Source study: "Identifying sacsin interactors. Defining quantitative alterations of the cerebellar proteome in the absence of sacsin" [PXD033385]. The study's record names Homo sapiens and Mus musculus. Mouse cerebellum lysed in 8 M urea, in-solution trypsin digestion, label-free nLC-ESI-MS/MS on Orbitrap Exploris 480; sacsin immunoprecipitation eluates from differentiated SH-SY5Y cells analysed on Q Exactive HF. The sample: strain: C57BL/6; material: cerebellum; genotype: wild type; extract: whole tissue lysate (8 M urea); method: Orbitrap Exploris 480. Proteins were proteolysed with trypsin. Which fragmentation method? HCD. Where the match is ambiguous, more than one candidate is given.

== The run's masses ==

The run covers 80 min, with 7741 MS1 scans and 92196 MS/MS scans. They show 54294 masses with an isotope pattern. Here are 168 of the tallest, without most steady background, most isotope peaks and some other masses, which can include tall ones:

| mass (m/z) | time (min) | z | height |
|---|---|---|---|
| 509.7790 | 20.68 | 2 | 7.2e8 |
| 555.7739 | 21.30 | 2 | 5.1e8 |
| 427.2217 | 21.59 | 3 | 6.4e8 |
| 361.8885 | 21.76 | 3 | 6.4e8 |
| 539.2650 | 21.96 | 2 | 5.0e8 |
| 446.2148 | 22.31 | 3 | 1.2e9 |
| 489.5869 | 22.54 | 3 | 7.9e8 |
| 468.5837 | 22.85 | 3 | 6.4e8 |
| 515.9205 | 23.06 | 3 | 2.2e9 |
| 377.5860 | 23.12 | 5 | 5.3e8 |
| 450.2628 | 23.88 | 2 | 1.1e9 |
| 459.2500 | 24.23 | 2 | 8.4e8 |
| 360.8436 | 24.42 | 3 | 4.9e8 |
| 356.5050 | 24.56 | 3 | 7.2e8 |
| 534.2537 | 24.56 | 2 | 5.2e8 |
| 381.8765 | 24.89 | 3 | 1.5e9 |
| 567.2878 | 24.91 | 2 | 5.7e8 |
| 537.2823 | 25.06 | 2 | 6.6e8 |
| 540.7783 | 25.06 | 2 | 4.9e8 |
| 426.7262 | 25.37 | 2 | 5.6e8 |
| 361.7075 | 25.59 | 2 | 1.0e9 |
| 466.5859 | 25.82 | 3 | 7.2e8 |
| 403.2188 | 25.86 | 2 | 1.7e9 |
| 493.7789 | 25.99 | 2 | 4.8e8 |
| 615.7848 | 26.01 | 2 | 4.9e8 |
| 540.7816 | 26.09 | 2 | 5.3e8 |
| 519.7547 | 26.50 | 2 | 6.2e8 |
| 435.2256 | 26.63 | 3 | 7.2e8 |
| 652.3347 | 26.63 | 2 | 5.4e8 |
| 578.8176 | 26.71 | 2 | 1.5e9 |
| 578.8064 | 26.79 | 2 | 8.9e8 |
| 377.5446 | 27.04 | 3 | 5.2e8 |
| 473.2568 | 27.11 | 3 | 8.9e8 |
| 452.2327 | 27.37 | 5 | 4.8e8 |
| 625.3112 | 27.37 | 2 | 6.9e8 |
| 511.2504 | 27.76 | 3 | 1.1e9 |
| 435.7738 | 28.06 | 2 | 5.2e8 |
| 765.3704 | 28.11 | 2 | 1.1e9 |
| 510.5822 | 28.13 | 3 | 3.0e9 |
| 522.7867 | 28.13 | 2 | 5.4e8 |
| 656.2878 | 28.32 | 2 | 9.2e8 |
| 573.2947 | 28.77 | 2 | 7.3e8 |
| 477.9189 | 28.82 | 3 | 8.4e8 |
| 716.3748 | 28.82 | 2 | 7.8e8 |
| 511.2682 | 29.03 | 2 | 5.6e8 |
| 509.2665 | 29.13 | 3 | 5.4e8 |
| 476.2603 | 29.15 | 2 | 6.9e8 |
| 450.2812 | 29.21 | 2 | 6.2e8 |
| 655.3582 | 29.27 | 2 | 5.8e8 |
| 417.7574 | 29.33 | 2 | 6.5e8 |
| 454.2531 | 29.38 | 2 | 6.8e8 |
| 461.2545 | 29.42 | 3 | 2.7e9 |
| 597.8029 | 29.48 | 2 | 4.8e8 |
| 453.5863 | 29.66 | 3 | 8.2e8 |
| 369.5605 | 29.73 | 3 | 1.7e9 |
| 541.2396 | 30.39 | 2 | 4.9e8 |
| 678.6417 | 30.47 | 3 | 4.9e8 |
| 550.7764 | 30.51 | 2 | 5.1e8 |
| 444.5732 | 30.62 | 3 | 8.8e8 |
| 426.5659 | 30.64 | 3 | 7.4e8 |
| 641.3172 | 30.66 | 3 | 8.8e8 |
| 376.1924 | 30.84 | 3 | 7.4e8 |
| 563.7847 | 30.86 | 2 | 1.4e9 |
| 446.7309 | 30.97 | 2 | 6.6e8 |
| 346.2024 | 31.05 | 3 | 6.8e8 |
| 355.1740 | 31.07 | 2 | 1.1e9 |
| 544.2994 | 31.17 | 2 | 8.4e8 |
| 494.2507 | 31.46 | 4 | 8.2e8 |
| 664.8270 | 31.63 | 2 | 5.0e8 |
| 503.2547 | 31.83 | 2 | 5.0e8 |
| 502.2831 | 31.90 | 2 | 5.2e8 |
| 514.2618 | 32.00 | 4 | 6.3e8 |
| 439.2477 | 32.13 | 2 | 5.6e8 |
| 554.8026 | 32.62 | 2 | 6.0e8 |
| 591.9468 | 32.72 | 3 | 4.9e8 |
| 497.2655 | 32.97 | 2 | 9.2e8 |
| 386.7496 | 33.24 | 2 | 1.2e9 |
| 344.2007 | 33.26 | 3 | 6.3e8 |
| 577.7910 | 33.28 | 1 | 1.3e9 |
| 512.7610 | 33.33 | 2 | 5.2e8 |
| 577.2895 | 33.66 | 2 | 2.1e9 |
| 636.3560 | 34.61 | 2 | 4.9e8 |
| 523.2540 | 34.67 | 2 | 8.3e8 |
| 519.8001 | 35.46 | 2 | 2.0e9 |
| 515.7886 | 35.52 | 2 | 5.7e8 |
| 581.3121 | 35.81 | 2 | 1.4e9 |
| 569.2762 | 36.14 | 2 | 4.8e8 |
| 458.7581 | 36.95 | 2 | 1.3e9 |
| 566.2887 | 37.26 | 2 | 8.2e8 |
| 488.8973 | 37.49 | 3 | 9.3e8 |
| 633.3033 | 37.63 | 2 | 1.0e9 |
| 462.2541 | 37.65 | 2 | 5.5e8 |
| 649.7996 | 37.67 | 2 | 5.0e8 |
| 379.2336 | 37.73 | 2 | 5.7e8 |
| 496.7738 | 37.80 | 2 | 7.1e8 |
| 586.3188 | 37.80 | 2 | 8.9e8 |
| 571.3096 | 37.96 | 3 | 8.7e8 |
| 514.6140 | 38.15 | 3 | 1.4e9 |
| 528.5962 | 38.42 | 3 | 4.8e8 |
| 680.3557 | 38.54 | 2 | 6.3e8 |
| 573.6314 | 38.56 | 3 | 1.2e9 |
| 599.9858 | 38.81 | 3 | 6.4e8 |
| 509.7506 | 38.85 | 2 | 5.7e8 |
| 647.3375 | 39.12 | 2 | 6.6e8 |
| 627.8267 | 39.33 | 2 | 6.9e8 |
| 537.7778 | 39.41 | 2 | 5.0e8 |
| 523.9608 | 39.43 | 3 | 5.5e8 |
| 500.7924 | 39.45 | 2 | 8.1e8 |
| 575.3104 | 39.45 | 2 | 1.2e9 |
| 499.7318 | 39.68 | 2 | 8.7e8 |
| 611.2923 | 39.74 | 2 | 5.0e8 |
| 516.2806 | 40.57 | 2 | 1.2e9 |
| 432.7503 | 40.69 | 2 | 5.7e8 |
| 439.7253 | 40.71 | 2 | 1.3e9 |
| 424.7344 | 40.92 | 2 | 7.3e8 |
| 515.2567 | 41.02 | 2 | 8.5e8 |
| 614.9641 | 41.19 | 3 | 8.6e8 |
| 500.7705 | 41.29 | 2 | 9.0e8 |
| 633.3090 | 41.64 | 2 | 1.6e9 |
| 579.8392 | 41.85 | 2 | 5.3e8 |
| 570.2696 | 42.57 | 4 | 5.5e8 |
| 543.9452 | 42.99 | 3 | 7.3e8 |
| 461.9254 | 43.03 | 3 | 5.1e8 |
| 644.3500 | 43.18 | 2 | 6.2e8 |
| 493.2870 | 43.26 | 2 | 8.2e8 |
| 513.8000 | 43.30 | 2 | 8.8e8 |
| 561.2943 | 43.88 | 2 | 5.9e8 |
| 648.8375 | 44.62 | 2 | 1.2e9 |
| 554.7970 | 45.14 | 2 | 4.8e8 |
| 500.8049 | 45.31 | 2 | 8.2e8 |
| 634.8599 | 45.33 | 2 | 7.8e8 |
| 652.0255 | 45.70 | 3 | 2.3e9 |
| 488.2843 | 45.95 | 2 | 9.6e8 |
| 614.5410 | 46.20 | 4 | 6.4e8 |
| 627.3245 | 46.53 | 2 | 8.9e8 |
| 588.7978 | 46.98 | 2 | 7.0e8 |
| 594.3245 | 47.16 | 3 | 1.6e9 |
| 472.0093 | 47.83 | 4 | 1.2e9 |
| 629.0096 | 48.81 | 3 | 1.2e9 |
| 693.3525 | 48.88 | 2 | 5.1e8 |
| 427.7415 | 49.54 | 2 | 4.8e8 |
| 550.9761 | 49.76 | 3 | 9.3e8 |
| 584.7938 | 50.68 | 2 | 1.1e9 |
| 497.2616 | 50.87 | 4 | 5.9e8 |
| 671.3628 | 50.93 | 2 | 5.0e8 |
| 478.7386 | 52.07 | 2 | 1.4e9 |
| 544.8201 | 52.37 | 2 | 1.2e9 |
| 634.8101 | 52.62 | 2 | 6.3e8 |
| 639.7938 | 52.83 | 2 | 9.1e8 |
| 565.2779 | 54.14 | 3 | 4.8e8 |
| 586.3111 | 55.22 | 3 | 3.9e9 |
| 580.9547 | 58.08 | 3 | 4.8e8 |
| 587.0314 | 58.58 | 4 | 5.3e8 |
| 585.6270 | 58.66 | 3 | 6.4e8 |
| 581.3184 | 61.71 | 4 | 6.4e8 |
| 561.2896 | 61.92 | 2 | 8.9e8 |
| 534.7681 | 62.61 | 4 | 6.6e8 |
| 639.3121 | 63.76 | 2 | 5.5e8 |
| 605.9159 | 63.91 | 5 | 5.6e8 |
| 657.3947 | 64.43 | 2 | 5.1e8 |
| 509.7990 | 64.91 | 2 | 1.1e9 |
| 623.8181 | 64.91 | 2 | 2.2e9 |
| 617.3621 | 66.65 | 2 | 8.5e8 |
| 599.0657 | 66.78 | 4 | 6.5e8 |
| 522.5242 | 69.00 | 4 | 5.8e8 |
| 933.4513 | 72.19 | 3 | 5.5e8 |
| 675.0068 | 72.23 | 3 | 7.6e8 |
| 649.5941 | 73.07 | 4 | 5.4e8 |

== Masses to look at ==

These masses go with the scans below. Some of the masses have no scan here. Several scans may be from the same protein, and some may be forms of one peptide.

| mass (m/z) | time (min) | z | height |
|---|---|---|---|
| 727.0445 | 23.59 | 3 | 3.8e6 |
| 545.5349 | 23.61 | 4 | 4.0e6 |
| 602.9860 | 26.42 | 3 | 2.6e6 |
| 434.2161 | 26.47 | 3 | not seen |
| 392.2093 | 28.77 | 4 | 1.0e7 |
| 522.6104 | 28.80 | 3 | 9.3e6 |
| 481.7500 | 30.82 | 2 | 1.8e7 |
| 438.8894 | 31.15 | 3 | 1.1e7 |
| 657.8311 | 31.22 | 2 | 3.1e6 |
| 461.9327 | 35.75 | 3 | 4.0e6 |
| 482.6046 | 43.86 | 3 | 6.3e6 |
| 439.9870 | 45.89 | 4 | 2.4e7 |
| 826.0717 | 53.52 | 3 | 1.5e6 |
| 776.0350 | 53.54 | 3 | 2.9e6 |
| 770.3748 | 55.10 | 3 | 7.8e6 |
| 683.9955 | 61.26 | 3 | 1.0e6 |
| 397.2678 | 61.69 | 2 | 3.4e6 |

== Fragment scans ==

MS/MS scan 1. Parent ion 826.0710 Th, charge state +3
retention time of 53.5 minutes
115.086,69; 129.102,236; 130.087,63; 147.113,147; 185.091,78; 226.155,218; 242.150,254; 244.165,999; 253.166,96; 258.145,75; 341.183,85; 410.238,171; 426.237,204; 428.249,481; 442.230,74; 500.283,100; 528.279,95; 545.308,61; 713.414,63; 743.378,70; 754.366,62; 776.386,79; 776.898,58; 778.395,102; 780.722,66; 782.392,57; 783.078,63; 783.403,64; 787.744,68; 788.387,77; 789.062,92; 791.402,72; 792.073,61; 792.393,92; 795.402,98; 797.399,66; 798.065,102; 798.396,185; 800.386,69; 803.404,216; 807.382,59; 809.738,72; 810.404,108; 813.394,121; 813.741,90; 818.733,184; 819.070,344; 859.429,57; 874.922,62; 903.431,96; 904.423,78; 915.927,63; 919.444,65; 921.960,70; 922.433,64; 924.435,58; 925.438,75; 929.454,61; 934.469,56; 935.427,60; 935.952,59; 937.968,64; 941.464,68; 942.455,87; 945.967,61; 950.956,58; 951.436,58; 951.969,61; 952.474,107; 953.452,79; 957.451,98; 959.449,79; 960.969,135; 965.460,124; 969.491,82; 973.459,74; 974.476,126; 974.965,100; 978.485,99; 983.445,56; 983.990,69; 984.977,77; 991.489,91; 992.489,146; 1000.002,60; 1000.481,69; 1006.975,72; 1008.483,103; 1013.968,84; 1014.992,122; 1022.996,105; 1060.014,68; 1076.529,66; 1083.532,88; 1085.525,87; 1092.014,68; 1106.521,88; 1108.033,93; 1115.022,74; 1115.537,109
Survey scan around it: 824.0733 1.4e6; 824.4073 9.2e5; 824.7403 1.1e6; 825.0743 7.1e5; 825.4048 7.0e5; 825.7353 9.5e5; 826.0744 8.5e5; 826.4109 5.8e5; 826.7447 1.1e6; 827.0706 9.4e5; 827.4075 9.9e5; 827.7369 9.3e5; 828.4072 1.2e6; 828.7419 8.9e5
Leading candidate: unknown

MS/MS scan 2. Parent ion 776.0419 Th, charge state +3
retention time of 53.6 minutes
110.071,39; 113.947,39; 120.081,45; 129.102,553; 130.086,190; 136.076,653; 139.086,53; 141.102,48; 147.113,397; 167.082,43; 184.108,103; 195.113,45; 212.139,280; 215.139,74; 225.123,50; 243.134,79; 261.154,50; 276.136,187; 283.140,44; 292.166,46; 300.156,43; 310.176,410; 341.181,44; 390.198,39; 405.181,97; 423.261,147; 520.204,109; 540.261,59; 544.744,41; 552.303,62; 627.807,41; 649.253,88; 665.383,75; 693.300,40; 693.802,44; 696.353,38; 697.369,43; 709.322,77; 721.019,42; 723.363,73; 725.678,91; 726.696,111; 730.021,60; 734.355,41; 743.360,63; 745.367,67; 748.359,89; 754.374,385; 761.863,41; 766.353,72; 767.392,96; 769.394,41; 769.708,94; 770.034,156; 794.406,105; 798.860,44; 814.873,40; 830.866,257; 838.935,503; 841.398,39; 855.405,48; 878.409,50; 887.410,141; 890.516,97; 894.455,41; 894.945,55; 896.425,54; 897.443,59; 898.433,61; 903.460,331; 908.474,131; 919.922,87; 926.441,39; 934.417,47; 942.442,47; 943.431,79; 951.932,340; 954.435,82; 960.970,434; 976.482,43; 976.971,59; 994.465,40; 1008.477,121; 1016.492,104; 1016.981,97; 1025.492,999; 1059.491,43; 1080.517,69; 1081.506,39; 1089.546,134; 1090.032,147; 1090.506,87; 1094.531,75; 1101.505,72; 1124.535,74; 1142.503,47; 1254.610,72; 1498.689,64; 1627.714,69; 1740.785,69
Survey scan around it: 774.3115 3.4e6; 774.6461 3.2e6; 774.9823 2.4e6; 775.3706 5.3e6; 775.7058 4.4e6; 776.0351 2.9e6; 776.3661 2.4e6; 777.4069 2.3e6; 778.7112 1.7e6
Leading candidate: M[Oxidation]KEDEPWRITDNELELYK isolated at M+1, probability 99%
From: Solute carrier family 12 member 2 (Slc12a2, P55012)
Peak identities:
129.10 → y1-H2O
130.09 → y1-NH3
136.08 → Imm-Y
147.11 → y1
212.14 → b2-CH4SO
215.14 → internal IT
225.12 → internal EL-H2O
243.13 → internal EL
276.14 → b2
292.17 → y2-H2O
310.18 → y2
341.18 → b3-CH4SO
405.18 → b3
423.26 → y3
520.20 → b4
544.74 → b8++
552.30 → y4
649.25 → b5
665.38 → y5
697.37 → y11++
709.32 → b11++
726.70 → y17+++
754.37 → parent-CH4SO+++
766.35 → b12++
769.39 → internal PWRITD
769.71 → parent-H2O+++
770.03 → parent-NH3+++
830.87 → b13++
838.94 → y13++
878.41 → b14-H2O++
887.41 → b14++
894.46 → y14-H2O++
894.95 → y14-NH3++
903.46 → y14++
908.47 → y7
943.43 → b15-NH3++
951.93 → b15++
960.97 → y15++
1008.48 → b16++
1016.49 → y16-H2O++
1016.98 → y16-NH3++
1025.49 → y16++
1080.52 → y17-H2O++
1081.51 → b17-NH3++
1089.55 → y17++
1124.54 → y9

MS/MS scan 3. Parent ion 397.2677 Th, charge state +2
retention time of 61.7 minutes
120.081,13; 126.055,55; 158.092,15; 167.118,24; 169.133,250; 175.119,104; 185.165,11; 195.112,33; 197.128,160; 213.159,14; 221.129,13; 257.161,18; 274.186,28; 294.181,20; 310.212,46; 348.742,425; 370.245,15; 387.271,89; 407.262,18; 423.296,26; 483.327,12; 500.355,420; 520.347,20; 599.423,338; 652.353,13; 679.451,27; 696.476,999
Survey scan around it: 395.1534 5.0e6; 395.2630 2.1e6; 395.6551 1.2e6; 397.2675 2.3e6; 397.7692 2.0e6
Leading candidate: PPVLLVR, probability 98%
From: Solute carrier family 12 member 2 (Slc12a2, P55012) (or a close relative)
Peak identities:
158.09 → y1-NH3
167.12 → a2
169.13 → internal PV-CO
175.12 → y1
185.17 → internal VL-CO
195.11 → b2
197.13 → internal PV
213.16 → internal VL
257.16 → y2-NH3
274.19 → y2
294.18 → b3
310.21 → internal PVL
348.74 → y6++
370.25 → y3-NH3
387.27 → y3
407.26 → b4
423.30 → internal PVLL
483.33 → y4-NH3
500.36 → y4
520.35 → b5
599.42 → y5
679.45 → y6-NH3
696.48 → y6

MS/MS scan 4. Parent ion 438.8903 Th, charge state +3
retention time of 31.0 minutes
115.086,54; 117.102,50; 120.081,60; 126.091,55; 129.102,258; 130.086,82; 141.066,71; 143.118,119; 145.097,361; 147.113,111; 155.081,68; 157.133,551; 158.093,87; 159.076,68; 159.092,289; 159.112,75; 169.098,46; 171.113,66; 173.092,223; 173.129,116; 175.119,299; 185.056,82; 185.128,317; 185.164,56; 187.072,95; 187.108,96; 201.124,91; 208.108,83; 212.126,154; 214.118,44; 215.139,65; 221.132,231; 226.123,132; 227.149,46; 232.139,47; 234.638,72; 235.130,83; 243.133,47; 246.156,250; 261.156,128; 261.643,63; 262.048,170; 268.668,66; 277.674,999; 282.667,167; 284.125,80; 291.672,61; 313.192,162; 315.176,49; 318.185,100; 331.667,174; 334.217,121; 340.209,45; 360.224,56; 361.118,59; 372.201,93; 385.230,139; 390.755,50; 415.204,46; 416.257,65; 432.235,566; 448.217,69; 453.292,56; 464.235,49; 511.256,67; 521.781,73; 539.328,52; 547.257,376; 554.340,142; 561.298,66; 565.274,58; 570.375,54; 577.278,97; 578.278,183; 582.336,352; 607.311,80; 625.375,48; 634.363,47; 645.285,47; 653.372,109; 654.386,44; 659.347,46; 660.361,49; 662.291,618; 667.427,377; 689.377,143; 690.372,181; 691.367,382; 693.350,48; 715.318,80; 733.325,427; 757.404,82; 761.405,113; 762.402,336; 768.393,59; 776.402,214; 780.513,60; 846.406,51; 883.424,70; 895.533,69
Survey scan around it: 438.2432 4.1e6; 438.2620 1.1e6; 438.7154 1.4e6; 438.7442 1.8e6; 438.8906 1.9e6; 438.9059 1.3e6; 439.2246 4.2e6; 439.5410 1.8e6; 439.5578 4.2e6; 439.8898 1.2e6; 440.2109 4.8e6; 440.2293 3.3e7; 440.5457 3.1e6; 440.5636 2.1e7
Leading candidate: TGRGPLADDWAR, probability 99%
From: Membrane-associated phosphatidylinositol transfer protein 1 (Pitpnm1, O35954)
Peak identities:
141.07 → b2-H2O
158.09 → b3++
159.08 → b2
159.09 → Imm-W
175.12 → y1
208.11 → y3-NH3++
226.12 → b5-H2O++
235.13 → b5++
246.16 → y2
282.67 → b6-H2O++
291.67 → b6++
315.18 → b3
318.19 → b7-H2O++
372.20 → b4
415.20 → y3-NH3
432.24 → y3
547.26 → y4
554.34 → a6
582.34 → b6
607.31 → y11++
625.38 → a7
653.37 → b7
662.29 → y5
715.32 → y6-H2O
733.33 → y6
768.39 → b8
846.41 → y7
883.42 → b9

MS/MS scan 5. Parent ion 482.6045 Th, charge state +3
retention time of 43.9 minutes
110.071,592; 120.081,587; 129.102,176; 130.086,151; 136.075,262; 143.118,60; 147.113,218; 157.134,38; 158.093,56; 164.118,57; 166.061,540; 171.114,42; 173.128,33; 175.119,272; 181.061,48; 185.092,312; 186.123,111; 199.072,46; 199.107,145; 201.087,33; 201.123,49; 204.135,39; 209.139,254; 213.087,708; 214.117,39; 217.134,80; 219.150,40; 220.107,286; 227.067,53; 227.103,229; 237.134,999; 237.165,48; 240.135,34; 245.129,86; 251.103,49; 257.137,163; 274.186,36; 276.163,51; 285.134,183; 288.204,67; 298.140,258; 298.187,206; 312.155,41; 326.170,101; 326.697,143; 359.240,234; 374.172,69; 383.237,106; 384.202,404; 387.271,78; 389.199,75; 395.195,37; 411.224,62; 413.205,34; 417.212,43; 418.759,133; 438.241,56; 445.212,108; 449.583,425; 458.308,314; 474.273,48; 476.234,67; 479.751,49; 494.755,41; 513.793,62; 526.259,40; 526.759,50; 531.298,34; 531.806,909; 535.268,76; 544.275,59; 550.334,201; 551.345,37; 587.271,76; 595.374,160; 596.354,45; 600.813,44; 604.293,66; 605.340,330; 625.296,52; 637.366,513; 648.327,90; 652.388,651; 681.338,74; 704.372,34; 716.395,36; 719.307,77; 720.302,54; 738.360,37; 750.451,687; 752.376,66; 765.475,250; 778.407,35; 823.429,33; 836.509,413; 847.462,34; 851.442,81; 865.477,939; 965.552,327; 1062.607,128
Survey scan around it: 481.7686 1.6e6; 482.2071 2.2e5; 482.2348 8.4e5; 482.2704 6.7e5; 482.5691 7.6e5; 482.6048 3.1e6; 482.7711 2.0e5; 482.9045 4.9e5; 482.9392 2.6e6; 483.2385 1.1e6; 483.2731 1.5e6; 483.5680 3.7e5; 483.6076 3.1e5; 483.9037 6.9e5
Leading candidate: VHFPEALGHVALR, probability 99%
From: Membrane-associated phosphatidylinositol transfer protein 1 (Pitpnm1, O35954)
Peak identities:
110.07 → Imm-H
120.08 → Imm-F
143.12 → internal LG-CO
158.09 → y1-NH3
171.11 → internal LG
175.12 → y1
199.11 → internal PE-CO
201.09 → internal EA
209.14 → a2
217.13 → internal FP-CO
227.10 → internal PE
237.13 → b2
245.13 → internal FP
257.14 → internal HF-CO
285.13 → internal HF
288.20 → y2
298.14 → internal PEA
298.19 → y5++
326.70 → y6++
359.24 → y3
374.17 → internal FPE
383.24 → y7++
384.20 → b3
411.22 → internal PEAL
418.76 → y8++
449.58 → y12+++
458.31 → y4
474.27 → y9-H2O++
494.76 → b9++
531.81 → y10++
605.34 → y11++
652.39 → y6
681.34 → b6
765.48 → y7
836.51 → y8
851.44 → b8
965.55 → y9
1062.61 → y10

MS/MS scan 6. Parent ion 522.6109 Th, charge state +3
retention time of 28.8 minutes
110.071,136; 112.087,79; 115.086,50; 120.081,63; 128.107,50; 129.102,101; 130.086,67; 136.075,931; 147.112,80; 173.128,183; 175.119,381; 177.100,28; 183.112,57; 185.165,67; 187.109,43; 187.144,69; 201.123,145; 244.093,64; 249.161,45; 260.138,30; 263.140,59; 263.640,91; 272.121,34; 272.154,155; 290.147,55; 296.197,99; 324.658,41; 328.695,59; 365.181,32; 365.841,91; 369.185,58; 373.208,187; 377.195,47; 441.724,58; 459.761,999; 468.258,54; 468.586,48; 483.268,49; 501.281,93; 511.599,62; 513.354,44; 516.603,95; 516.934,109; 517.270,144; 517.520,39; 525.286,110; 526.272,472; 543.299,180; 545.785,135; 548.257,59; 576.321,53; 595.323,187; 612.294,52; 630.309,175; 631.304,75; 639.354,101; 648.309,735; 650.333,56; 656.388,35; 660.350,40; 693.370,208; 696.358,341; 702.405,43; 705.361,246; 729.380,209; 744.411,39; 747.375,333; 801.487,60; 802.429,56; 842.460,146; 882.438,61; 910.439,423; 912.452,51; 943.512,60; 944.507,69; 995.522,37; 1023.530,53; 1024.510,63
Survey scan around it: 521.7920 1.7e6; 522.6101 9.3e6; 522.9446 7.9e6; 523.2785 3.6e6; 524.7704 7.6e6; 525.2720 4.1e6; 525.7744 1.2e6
Leading candidate: YGRVGDVYIPRDR, probability 99%
From: Serine/arginine-rich splicing factor 2 (Srsf2, Q62093)
Peak identities:
112.09 → Imm-R-NH3
136.08 → Imm-Y
175.12 → y1
263.14 → internal VY
263.64 → y4-NH3++
272.15 → y4++
290.15 → y2
324.66 → b6++
328.70 → y5++
365.18 → b7-H2O++
369.19 → internal PRD
377.20 → b3
459.76 → y7++
468.26 → y12+++
516.60 → parent-H2O+++
516.93 → parent-NH3+++
517.27 → y8++
525.29 → y4-H2O
526.27 → y4-NH3
543.30 → y4
545.79 → y9++
595.32 → y10++
639.35 → y5-NH3
648.31 → b6
656.39 → y5
693.37 → y12-NH3++
696.36 → b12++
747.38 → b7
802.43 → y6-NH3
910.44 → b8
1023.53 → b9

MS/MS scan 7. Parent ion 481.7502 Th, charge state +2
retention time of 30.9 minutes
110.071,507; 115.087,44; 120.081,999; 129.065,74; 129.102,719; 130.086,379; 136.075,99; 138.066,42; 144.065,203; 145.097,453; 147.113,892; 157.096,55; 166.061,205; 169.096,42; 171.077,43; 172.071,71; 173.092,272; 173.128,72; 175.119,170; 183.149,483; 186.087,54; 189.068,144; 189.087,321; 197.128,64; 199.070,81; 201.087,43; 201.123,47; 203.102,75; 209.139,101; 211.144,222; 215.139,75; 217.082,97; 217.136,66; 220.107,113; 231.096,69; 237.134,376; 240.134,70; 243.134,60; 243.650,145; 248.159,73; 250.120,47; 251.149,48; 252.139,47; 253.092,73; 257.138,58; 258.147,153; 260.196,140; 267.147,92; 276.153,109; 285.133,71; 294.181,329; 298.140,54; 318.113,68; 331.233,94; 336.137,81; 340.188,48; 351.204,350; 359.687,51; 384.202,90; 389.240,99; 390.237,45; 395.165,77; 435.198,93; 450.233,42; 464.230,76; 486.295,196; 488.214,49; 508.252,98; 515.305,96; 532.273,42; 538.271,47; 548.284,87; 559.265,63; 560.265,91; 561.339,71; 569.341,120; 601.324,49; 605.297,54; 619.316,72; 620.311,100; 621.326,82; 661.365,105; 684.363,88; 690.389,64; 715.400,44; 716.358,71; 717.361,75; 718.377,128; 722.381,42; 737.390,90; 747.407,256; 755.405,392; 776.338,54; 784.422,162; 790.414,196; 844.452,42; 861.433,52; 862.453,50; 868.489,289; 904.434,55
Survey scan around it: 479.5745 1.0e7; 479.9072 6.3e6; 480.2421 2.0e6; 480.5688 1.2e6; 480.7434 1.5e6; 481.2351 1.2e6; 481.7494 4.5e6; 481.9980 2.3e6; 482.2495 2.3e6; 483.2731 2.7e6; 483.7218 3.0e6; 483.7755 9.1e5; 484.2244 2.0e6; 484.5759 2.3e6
Leading candidate: TAELLNACK, probability 95%
From: Aspartate--tRNA ligase, mitochondrial (Dars2, Q8BIP0)
Peak identities:
129.10 → y1-H2O
130.09 → y1-NH3
145.10 → a2
147.11 → y1
173.09 → b2
250.12 → y2
435.20 → y4
548.28 → y5
661.37 → y6
790.41 → y7
861.43 → y8

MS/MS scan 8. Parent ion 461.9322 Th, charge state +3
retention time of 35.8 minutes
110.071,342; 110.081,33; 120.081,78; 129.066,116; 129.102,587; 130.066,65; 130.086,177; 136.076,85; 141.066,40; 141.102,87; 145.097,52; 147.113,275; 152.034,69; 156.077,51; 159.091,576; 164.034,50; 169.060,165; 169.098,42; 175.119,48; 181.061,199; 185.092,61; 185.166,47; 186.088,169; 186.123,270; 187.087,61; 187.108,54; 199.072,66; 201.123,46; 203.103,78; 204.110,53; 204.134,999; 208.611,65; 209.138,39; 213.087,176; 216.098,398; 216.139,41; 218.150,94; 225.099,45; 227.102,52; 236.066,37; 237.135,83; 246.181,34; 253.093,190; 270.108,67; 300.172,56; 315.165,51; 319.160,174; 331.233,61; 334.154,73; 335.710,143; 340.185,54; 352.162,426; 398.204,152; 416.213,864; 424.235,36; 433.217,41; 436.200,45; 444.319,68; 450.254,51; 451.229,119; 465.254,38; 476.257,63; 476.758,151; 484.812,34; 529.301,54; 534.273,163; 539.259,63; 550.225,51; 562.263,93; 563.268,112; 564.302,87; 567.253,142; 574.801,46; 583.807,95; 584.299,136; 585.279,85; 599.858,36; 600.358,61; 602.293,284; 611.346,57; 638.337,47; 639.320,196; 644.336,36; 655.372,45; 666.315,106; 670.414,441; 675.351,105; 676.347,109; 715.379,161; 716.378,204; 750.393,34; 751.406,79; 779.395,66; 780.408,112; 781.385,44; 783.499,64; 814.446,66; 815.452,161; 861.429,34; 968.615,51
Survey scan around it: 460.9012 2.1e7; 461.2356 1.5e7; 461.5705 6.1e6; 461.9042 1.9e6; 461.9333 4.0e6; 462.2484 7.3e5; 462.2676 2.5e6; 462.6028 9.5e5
Leading candidate: GQTEGKIPELLAK, probability 99%
From: Leukocyte elastase inhibitor B (Serpinb1b, Q8VHP7)
Peak identities:
129.10 → y1-H2O
130.09 → y1-NH3
147.11 → y1
169.06 → b2-NH3
186.09 → b2
201.12 → y2-NH3
218.15 → y2
270.11 → b3-NH3
331.23 → y3
335.71 → y6++
444.32 → y4
484.81 → y9++
599.86 → y11++
655.37 → y12-NH3++
670.41 → y6
783.50 → y7
968.62 → y9

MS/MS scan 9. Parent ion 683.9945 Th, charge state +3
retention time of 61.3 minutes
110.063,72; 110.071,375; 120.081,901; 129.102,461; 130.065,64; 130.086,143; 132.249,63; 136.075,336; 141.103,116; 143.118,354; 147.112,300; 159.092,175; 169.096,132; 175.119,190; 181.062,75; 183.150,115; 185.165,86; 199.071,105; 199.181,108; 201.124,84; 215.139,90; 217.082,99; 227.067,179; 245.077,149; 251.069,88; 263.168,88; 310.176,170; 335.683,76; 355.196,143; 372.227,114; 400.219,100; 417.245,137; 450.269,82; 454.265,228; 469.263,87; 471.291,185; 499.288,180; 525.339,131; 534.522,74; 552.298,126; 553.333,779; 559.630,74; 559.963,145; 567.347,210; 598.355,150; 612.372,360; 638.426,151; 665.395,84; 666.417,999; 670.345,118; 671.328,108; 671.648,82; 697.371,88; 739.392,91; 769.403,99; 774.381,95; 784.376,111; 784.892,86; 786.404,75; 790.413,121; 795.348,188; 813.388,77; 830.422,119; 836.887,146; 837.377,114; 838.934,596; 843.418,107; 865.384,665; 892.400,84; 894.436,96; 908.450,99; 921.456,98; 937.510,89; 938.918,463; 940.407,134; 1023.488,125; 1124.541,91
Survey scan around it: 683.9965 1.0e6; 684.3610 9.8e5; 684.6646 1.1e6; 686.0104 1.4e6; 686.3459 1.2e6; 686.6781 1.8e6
Leading candidate: EDEPWRITDNELELYK, probability 99%
From: Solute carrier family 12 member 2 (Slc12a2, P55012)
Peak identities:
129.10 → y1-H2O
130.09 → y1-NH3
136.08 → Imm-Y
147.11 → y1
159.09 → Imm-W
217.08 → a2
227.07 → b2-H2O
245.08 → b2
310.18 → y2
552.30 → y4
559.63 → y13+++
559.96 → y13+++ 13C
665.40 → y5
697.37 → y11++
769.40 → internal PWRITD
790.41 → y12++
795.35 → b6-H2O
830.42 → y13-NH3++
838.93 → y13++
894.44 → y14-H2O++
1023.49 → y8
1124.54 → y9

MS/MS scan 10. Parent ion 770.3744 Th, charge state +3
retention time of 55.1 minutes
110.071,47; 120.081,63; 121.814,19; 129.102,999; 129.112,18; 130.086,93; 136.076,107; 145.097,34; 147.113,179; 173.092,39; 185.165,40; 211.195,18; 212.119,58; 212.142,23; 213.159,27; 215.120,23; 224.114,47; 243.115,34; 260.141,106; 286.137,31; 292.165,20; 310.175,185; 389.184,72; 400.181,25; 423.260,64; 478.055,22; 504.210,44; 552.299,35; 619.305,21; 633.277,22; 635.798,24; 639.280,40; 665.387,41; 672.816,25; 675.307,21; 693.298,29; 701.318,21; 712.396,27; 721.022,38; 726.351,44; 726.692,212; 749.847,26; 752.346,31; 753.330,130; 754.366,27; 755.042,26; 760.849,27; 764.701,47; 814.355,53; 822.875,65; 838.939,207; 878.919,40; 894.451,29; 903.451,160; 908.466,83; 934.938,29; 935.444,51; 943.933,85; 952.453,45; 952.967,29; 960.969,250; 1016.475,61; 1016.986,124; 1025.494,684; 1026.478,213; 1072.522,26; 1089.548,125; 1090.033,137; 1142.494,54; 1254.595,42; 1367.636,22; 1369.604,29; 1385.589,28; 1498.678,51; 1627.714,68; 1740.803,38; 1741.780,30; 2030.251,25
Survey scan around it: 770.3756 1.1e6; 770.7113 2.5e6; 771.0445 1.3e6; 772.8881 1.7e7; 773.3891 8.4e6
Compared with scan 9, the neutral mass is about 259.14 Da heavier. Recurring here: scan 9's y1, y2, y4, y5 and y13++. Moved by the same mass: that scan's b2 to 504.21 (b4 here).
Leading candidate: MKEDEPWRITDNELELYK, probability 99%
From: Solute carrier family 12 member 2 (Slc12a2, P55012)
Peak identities:
129.10 → y1-H2O
129.11 → Imm-R
130.09 → y1-NH3
136.08 → Imm-Y
147.11 → y1
243.12 → b2-NH3
260.14 → b2
292.17 → y2-H2O
310.18 → y2
389.18 → b3
423.26 → y3
504.21 → b4
552.30 → y4
665.39 → y5
701.32 → b11++
726.69 → y17+++
749.85 → b12-NH3++
764.70 → parent-NH3+++
814.36 → b13-NH3++
822.88 → b13++
838.94 → y13++
894.45 → y14-H2O++
903.45 → y14++
908.47 → y7
934.94 → b15-H2O++
935.44 → b15-H2O++ 13C
943.93 → b15++
952.45 → y15-NH3++
960.97 → y15++
1016.48 → y16-H2O++
1016.99 → y16-NH3++
1025.49 → y16++
1089.55 → y17++
1498.68 → b12-NH3
1627.71 → b13-NH3
1740.80 → b14-NH3

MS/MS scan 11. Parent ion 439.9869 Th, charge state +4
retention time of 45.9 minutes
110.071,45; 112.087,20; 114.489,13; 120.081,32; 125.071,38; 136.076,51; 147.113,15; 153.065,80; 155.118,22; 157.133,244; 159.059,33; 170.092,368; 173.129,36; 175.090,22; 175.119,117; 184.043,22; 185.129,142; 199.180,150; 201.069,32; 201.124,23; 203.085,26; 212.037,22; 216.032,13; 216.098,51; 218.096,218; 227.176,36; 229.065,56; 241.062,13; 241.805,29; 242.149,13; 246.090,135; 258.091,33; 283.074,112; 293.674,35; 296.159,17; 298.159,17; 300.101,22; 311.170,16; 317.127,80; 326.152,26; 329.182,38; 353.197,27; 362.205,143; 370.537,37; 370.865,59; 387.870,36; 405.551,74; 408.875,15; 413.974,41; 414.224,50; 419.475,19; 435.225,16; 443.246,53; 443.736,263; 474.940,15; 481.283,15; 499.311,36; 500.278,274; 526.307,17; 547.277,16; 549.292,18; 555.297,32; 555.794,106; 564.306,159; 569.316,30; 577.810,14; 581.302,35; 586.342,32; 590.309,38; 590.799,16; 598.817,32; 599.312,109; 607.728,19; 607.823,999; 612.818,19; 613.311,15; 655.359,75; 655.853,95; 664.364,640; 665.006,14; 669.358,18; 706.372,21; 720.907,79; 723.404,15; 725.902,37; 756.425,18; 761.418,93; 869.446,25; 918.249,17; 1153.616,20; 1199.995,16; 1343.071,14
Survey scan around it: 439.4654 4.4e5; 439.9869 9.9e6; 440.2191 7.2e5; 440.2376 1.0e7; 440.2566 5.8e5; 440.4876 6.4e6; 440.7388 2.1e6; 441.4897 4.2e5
Leading candidate: NMALLSQLYHSPARR, probability 99%
From: ELAV-like protein 1 (Elavl1, P70372)
Peak identities:
110.07 → Imm-H
112.09 → Imm-R-NH3
136.08 → Imm-Y
157.13 → internal AL-CO
173.13 → internal LS-CO
175.09 → internal MA-CO
175.12 → y1
185.13 → internal AL
199.18 → internal LL-CO
201.12 → internal LS
203.09 → internal MA
216.10 → internal SQ
218.10 → a2
227.18 → internal LL
229.07 → b2-NH3
241.81 → y6+++
242.15 → internal QL
246.09 → b2
293.67 → y5++
296.16 → y7+++
300.10 → b3-NH3
311.17 → internal LSQ-H2O
317.13 → b3
329.18 → internal LSQ
353.20 → y6-H2O++
362.21 → y6++
405.55 → y10+++
435.23 → y7-NH3++
443.25 → y11+++
443.74 → y7++
499.31 → y4
500.28 → y8++
555.30 → y9-H2O++
555.79 → y9-NH3++
564.31 → y9++
569.32 → y5-NH3
586.34 → y5
598.82 → y10-H2O++
599.31 → y10-NH3++
607.82 → y10++
655.36 → y11-H2O++
655.85 → y11-NH3++
664.36 → y11++
706.37 → y6-NH3
720.91 → y12++
723.40 → y6
756.43 → y13++

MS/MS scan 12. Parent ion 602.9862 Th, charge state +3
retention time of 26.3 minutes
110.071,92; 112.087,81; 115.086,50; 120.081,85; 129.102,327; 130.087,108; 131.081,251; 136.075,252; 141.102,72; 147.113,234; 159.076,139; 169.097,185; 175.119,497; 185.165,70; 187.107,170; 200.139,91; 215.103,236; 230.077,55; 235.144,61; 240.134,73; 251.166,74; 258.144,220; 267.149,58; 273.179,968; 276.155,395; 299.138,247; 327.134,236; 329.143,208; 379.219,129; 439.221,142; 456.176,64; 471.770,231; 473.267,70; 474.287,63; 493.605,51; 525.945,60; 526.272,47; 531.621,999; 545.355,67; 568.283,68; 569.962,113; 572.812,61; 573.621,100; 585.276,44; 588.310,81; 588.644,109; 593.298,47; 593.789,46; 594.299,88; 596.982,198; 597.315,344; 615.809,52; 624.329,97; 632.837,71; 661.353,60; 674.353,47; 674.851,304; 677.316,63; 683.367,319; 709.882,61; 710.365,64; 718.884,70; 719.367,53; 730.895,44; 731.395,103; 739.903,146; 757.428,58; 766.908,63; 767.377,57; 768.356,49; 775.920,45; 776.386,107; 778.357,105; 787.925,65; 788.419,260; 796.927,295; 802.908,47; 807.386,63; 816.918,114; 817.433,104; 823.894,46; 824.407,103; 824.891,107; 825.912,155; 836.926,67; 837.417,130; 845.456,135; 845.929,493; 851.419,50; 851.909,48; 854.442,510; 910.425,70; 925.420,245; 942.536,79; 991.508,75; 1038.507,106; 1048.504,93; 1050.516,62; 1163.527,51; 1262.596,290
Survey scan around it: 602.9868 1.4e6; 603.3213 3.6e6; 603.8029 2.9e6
Leading candidate: VDNLTYRTSPDTLRR, probability 99%
From: Serine/arginine-rich splicing factor 2 (Srsf2, Q62093)
Peak identities:
112.09 → Imm-R-NH3
136.08 → Imm-Y
175.12 → y1
187.11 → a2
215.10 → b2
230.08 → internal DN
273.18 → y4++
329.14 → b3
379.22 → y6++
493.61 → y12+++
531.62 → y13+++
545.36 → y4
569.96 → y14+++
596.98 → parent-H2O+++
597.32 → parent-NH3+++
624.33 → y10-NH3++
632.84 → y10++
674.35 → y11-H2O++
674.85 → y11-NH3++
683.37 → y11++
730.90 → y12-H2O++
731.40 → y12-NH3++
739.90 → y12++
757.43 → y6
787.93 → y13-H2O++
788.42 → y13-NH3++
796.93 → y13++
816.92 → b14++
845.93 → y14-NH3++
854.44 → y14++
1050.52 → b9
1262.60 → b11

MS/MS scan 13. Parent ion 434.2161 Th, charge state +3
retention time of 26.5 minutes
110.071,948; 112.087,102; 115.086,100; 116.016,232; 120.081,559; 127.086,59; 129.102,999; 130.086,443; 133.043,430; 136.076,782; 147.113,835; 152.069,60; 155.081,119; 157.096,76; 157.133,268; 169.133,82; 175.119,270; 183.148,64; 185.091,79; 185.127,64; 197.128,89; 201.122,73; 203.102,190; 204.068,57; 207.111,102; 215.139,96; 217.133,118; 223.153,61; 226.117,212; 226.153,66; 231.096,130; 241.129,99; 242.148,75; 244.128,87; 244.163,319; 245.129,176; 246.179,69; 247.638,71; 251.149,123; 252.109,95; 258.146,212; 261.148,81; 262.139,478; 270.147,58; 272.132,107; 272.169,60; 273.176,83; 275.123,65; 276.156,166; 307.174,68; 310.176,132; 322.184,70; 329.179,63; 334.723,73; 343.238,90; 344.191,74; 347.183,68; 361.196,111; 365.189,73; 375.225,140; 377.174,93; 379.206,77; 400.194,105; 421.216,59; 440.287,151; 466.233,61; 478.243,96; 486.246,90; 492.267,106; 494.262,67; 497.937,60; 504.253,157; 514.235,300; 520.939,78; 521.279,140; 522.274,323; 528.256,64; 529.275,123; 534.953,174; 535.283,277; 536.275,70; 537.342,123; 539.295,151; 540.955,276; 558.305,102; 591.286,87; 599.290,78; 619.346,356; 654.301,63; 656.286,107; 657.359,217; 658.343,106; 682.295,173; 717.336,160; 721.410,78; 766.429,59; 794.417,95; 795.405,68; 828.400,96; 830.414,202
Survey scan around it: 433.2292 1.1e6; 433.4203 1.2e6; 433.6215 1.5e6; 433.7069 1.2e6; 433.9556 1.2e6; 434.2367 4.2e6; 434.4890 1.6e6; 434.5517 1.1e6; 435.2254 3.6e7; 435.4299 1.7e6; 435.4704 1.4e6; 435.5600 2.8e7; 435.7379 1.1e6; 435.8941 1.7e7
Leading candidate: TRYTC[Carbamidomethyl]PFVEK, probability 99%
From: Membrane-associated phosphatidylinositol transfer protein 1 (Pitpnm1, O35954)
Peak identities:
112.09 → Imm-R-NH3
120.08 → Imm-F
129.10 → y1-H2O
130.09 → y1-NH3
133.04 → Imm-C(cam)
136.08 → Imm-Y
147.11 → y1
241.13 → b2-NH3
258.15 → y2-H2O
276.16 → y2
310.18 → y5++
375.23 → y3
421.22 → b3
504.25 → b4-H2O
522.27 → b4
591.29 → y9-H2O++
619.35 → y5
654.30 → a5
682.30 → b5

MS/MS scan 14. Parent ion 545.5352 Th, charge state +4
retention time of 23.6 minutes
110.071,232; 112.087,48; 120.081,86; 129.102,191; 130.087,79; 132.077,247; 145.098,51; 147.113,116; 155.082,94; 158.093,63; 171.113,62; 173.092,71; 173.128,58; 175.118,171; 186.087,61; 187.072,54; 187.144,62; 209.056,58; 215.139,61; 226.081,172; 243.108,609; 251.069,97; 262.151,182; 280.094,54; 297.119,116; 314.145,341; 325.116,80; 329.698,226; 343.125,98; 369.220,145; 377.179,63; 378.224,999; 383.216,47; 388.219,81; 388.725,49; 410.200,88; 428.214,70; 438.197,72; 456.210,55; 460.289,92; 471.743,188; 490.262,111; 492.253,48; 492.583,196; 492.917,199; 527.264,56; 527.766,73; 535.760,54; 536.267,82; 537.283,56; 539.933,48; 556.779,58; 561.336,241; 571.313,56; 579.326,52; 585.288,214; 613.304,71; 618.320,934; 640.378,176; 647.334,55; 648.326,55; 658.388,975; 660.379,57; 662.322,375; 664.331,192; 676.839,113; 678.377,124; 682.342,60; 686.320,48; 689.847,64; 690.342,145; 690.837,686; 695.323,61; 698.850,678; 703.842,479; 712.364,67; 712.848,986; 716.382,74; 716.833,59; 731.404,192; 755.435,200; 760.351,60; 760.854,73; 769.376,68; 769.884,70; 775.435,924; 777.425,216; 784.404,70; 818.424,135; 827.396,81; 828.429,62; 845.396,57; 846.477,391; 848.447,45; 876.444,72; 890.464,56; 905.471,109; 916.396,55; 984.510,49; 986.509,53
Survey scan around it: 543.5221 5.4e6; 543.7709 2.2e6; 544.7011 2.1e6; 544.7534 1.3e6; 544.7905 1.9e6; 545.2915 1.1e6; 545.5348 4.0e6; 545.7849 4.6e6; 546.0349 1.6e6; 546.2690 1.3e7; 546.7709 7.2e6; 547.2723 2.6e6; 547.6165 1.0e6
Leading candidate: SRGPSQVDREGPGTPPTTLAR, probability 99%
From: Membrane-associated phosphatidylinositol transfer protein 1 (Pitpnm1, O35954)
Peak identities:
112.09 → Imm-R-NH3
158.09 → y1-NH3
175.12 → y1
329.70 → y6++
369.22 → y7-H2O++
378.22 → y7++
460.29 → y4
492.25 → b9++
556.78 → b10++
561.34 → y5
585.29 → b11++
613.30 → b6
640.38 → y6-H2O
658.39 → y6
662.32 → b13++
703.84 → b14-H2O++
712.36 → b7
712.85 → b14++
755.44 → y7
827.40 → b8
Probably mixed in: EGSSIGAIDSR/2 at m/z 546.27, with b2 187.07, y2 262.15, y3 377.18, y4 490.26, y6 618.32, y7 731.40, y9 905.47

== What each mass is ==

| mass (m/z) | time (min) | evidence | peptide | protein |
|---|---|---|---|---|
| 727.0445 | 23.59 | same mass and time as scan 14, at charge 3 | SRGPSQVDREGPGTPPTTLAR | Pitpnm1 |
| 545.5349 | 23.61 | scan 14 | SRGPSQVDREGPGTPPTTLAR | Pitpnm1 |
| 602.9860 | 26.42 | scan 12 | VDNLTYRTSPDTLRR | Srsf2 |
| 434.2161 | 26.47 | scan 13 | TRYTC[Carbamidomethyl]PFVEK | Pitpnm1 |
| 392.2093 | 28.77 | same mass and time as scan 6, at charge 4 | YGRVGDVYIPRDR | Srsf2 |
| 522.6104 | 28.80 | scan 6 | YGRVGDVYIPRDR | Srsf2 |
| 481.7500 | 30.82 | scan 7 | TAELLNACK | Dars2 |
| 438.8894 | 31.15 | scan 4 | TGRGPLADDWAR | Pitpnm1 |
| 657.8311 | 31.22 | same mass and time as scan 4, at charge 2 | TGRGPLADDWAR | Pitpnm1 |
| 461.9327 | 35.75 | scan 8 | GQTEGKIPELLAK | Serpinb1b |
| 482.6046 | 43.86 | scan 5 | VHFPEALGHVALR | Pitpnm1 |
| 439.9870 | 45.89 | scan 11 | NMALLSQLYHSPARR | Elavl1 |
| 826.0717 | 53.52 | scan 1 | unknown | - |
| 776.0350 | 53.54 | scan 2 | M[Oxidation]KEDEPWRITDNELELYK isolated at M+1 | Slc12a2 |
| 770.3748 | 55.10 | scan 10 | MKEDEPWRITDNELELYK | Slc12a2 |
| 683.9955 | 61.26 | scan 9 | EDEPWRITDNELELYK | Slc12a2 |
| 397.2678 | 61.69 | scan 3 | PPVLLVR | Slc12a2 (or a close relative) |

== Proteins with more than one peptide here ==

- Scans 2, 3, 9 and 10: 3 peptides of Solute carrier family 12 member 2 (Slc12a2, P55012). These scans cover residues 1119-1136 and 1188-1194 of its 1205 residues. 1 of the peptides could also come from a close relative.
- Scans 4, 5, 13 and 14: 4 peptides of Membrane-associated phosphatidylinositol transfer protein 1 (Pitpnm1, O35954). These scans cover residues 97-106, 167-178, 466-478 and 1209-1229 of its 1243 residues.
- Scans 6 and 12: 2 peptides of Serine/arginine-rich splicing factor 2 (Srsf2, Q62093). These scans cover residues 18-32 and 37-49 of its 221 residues.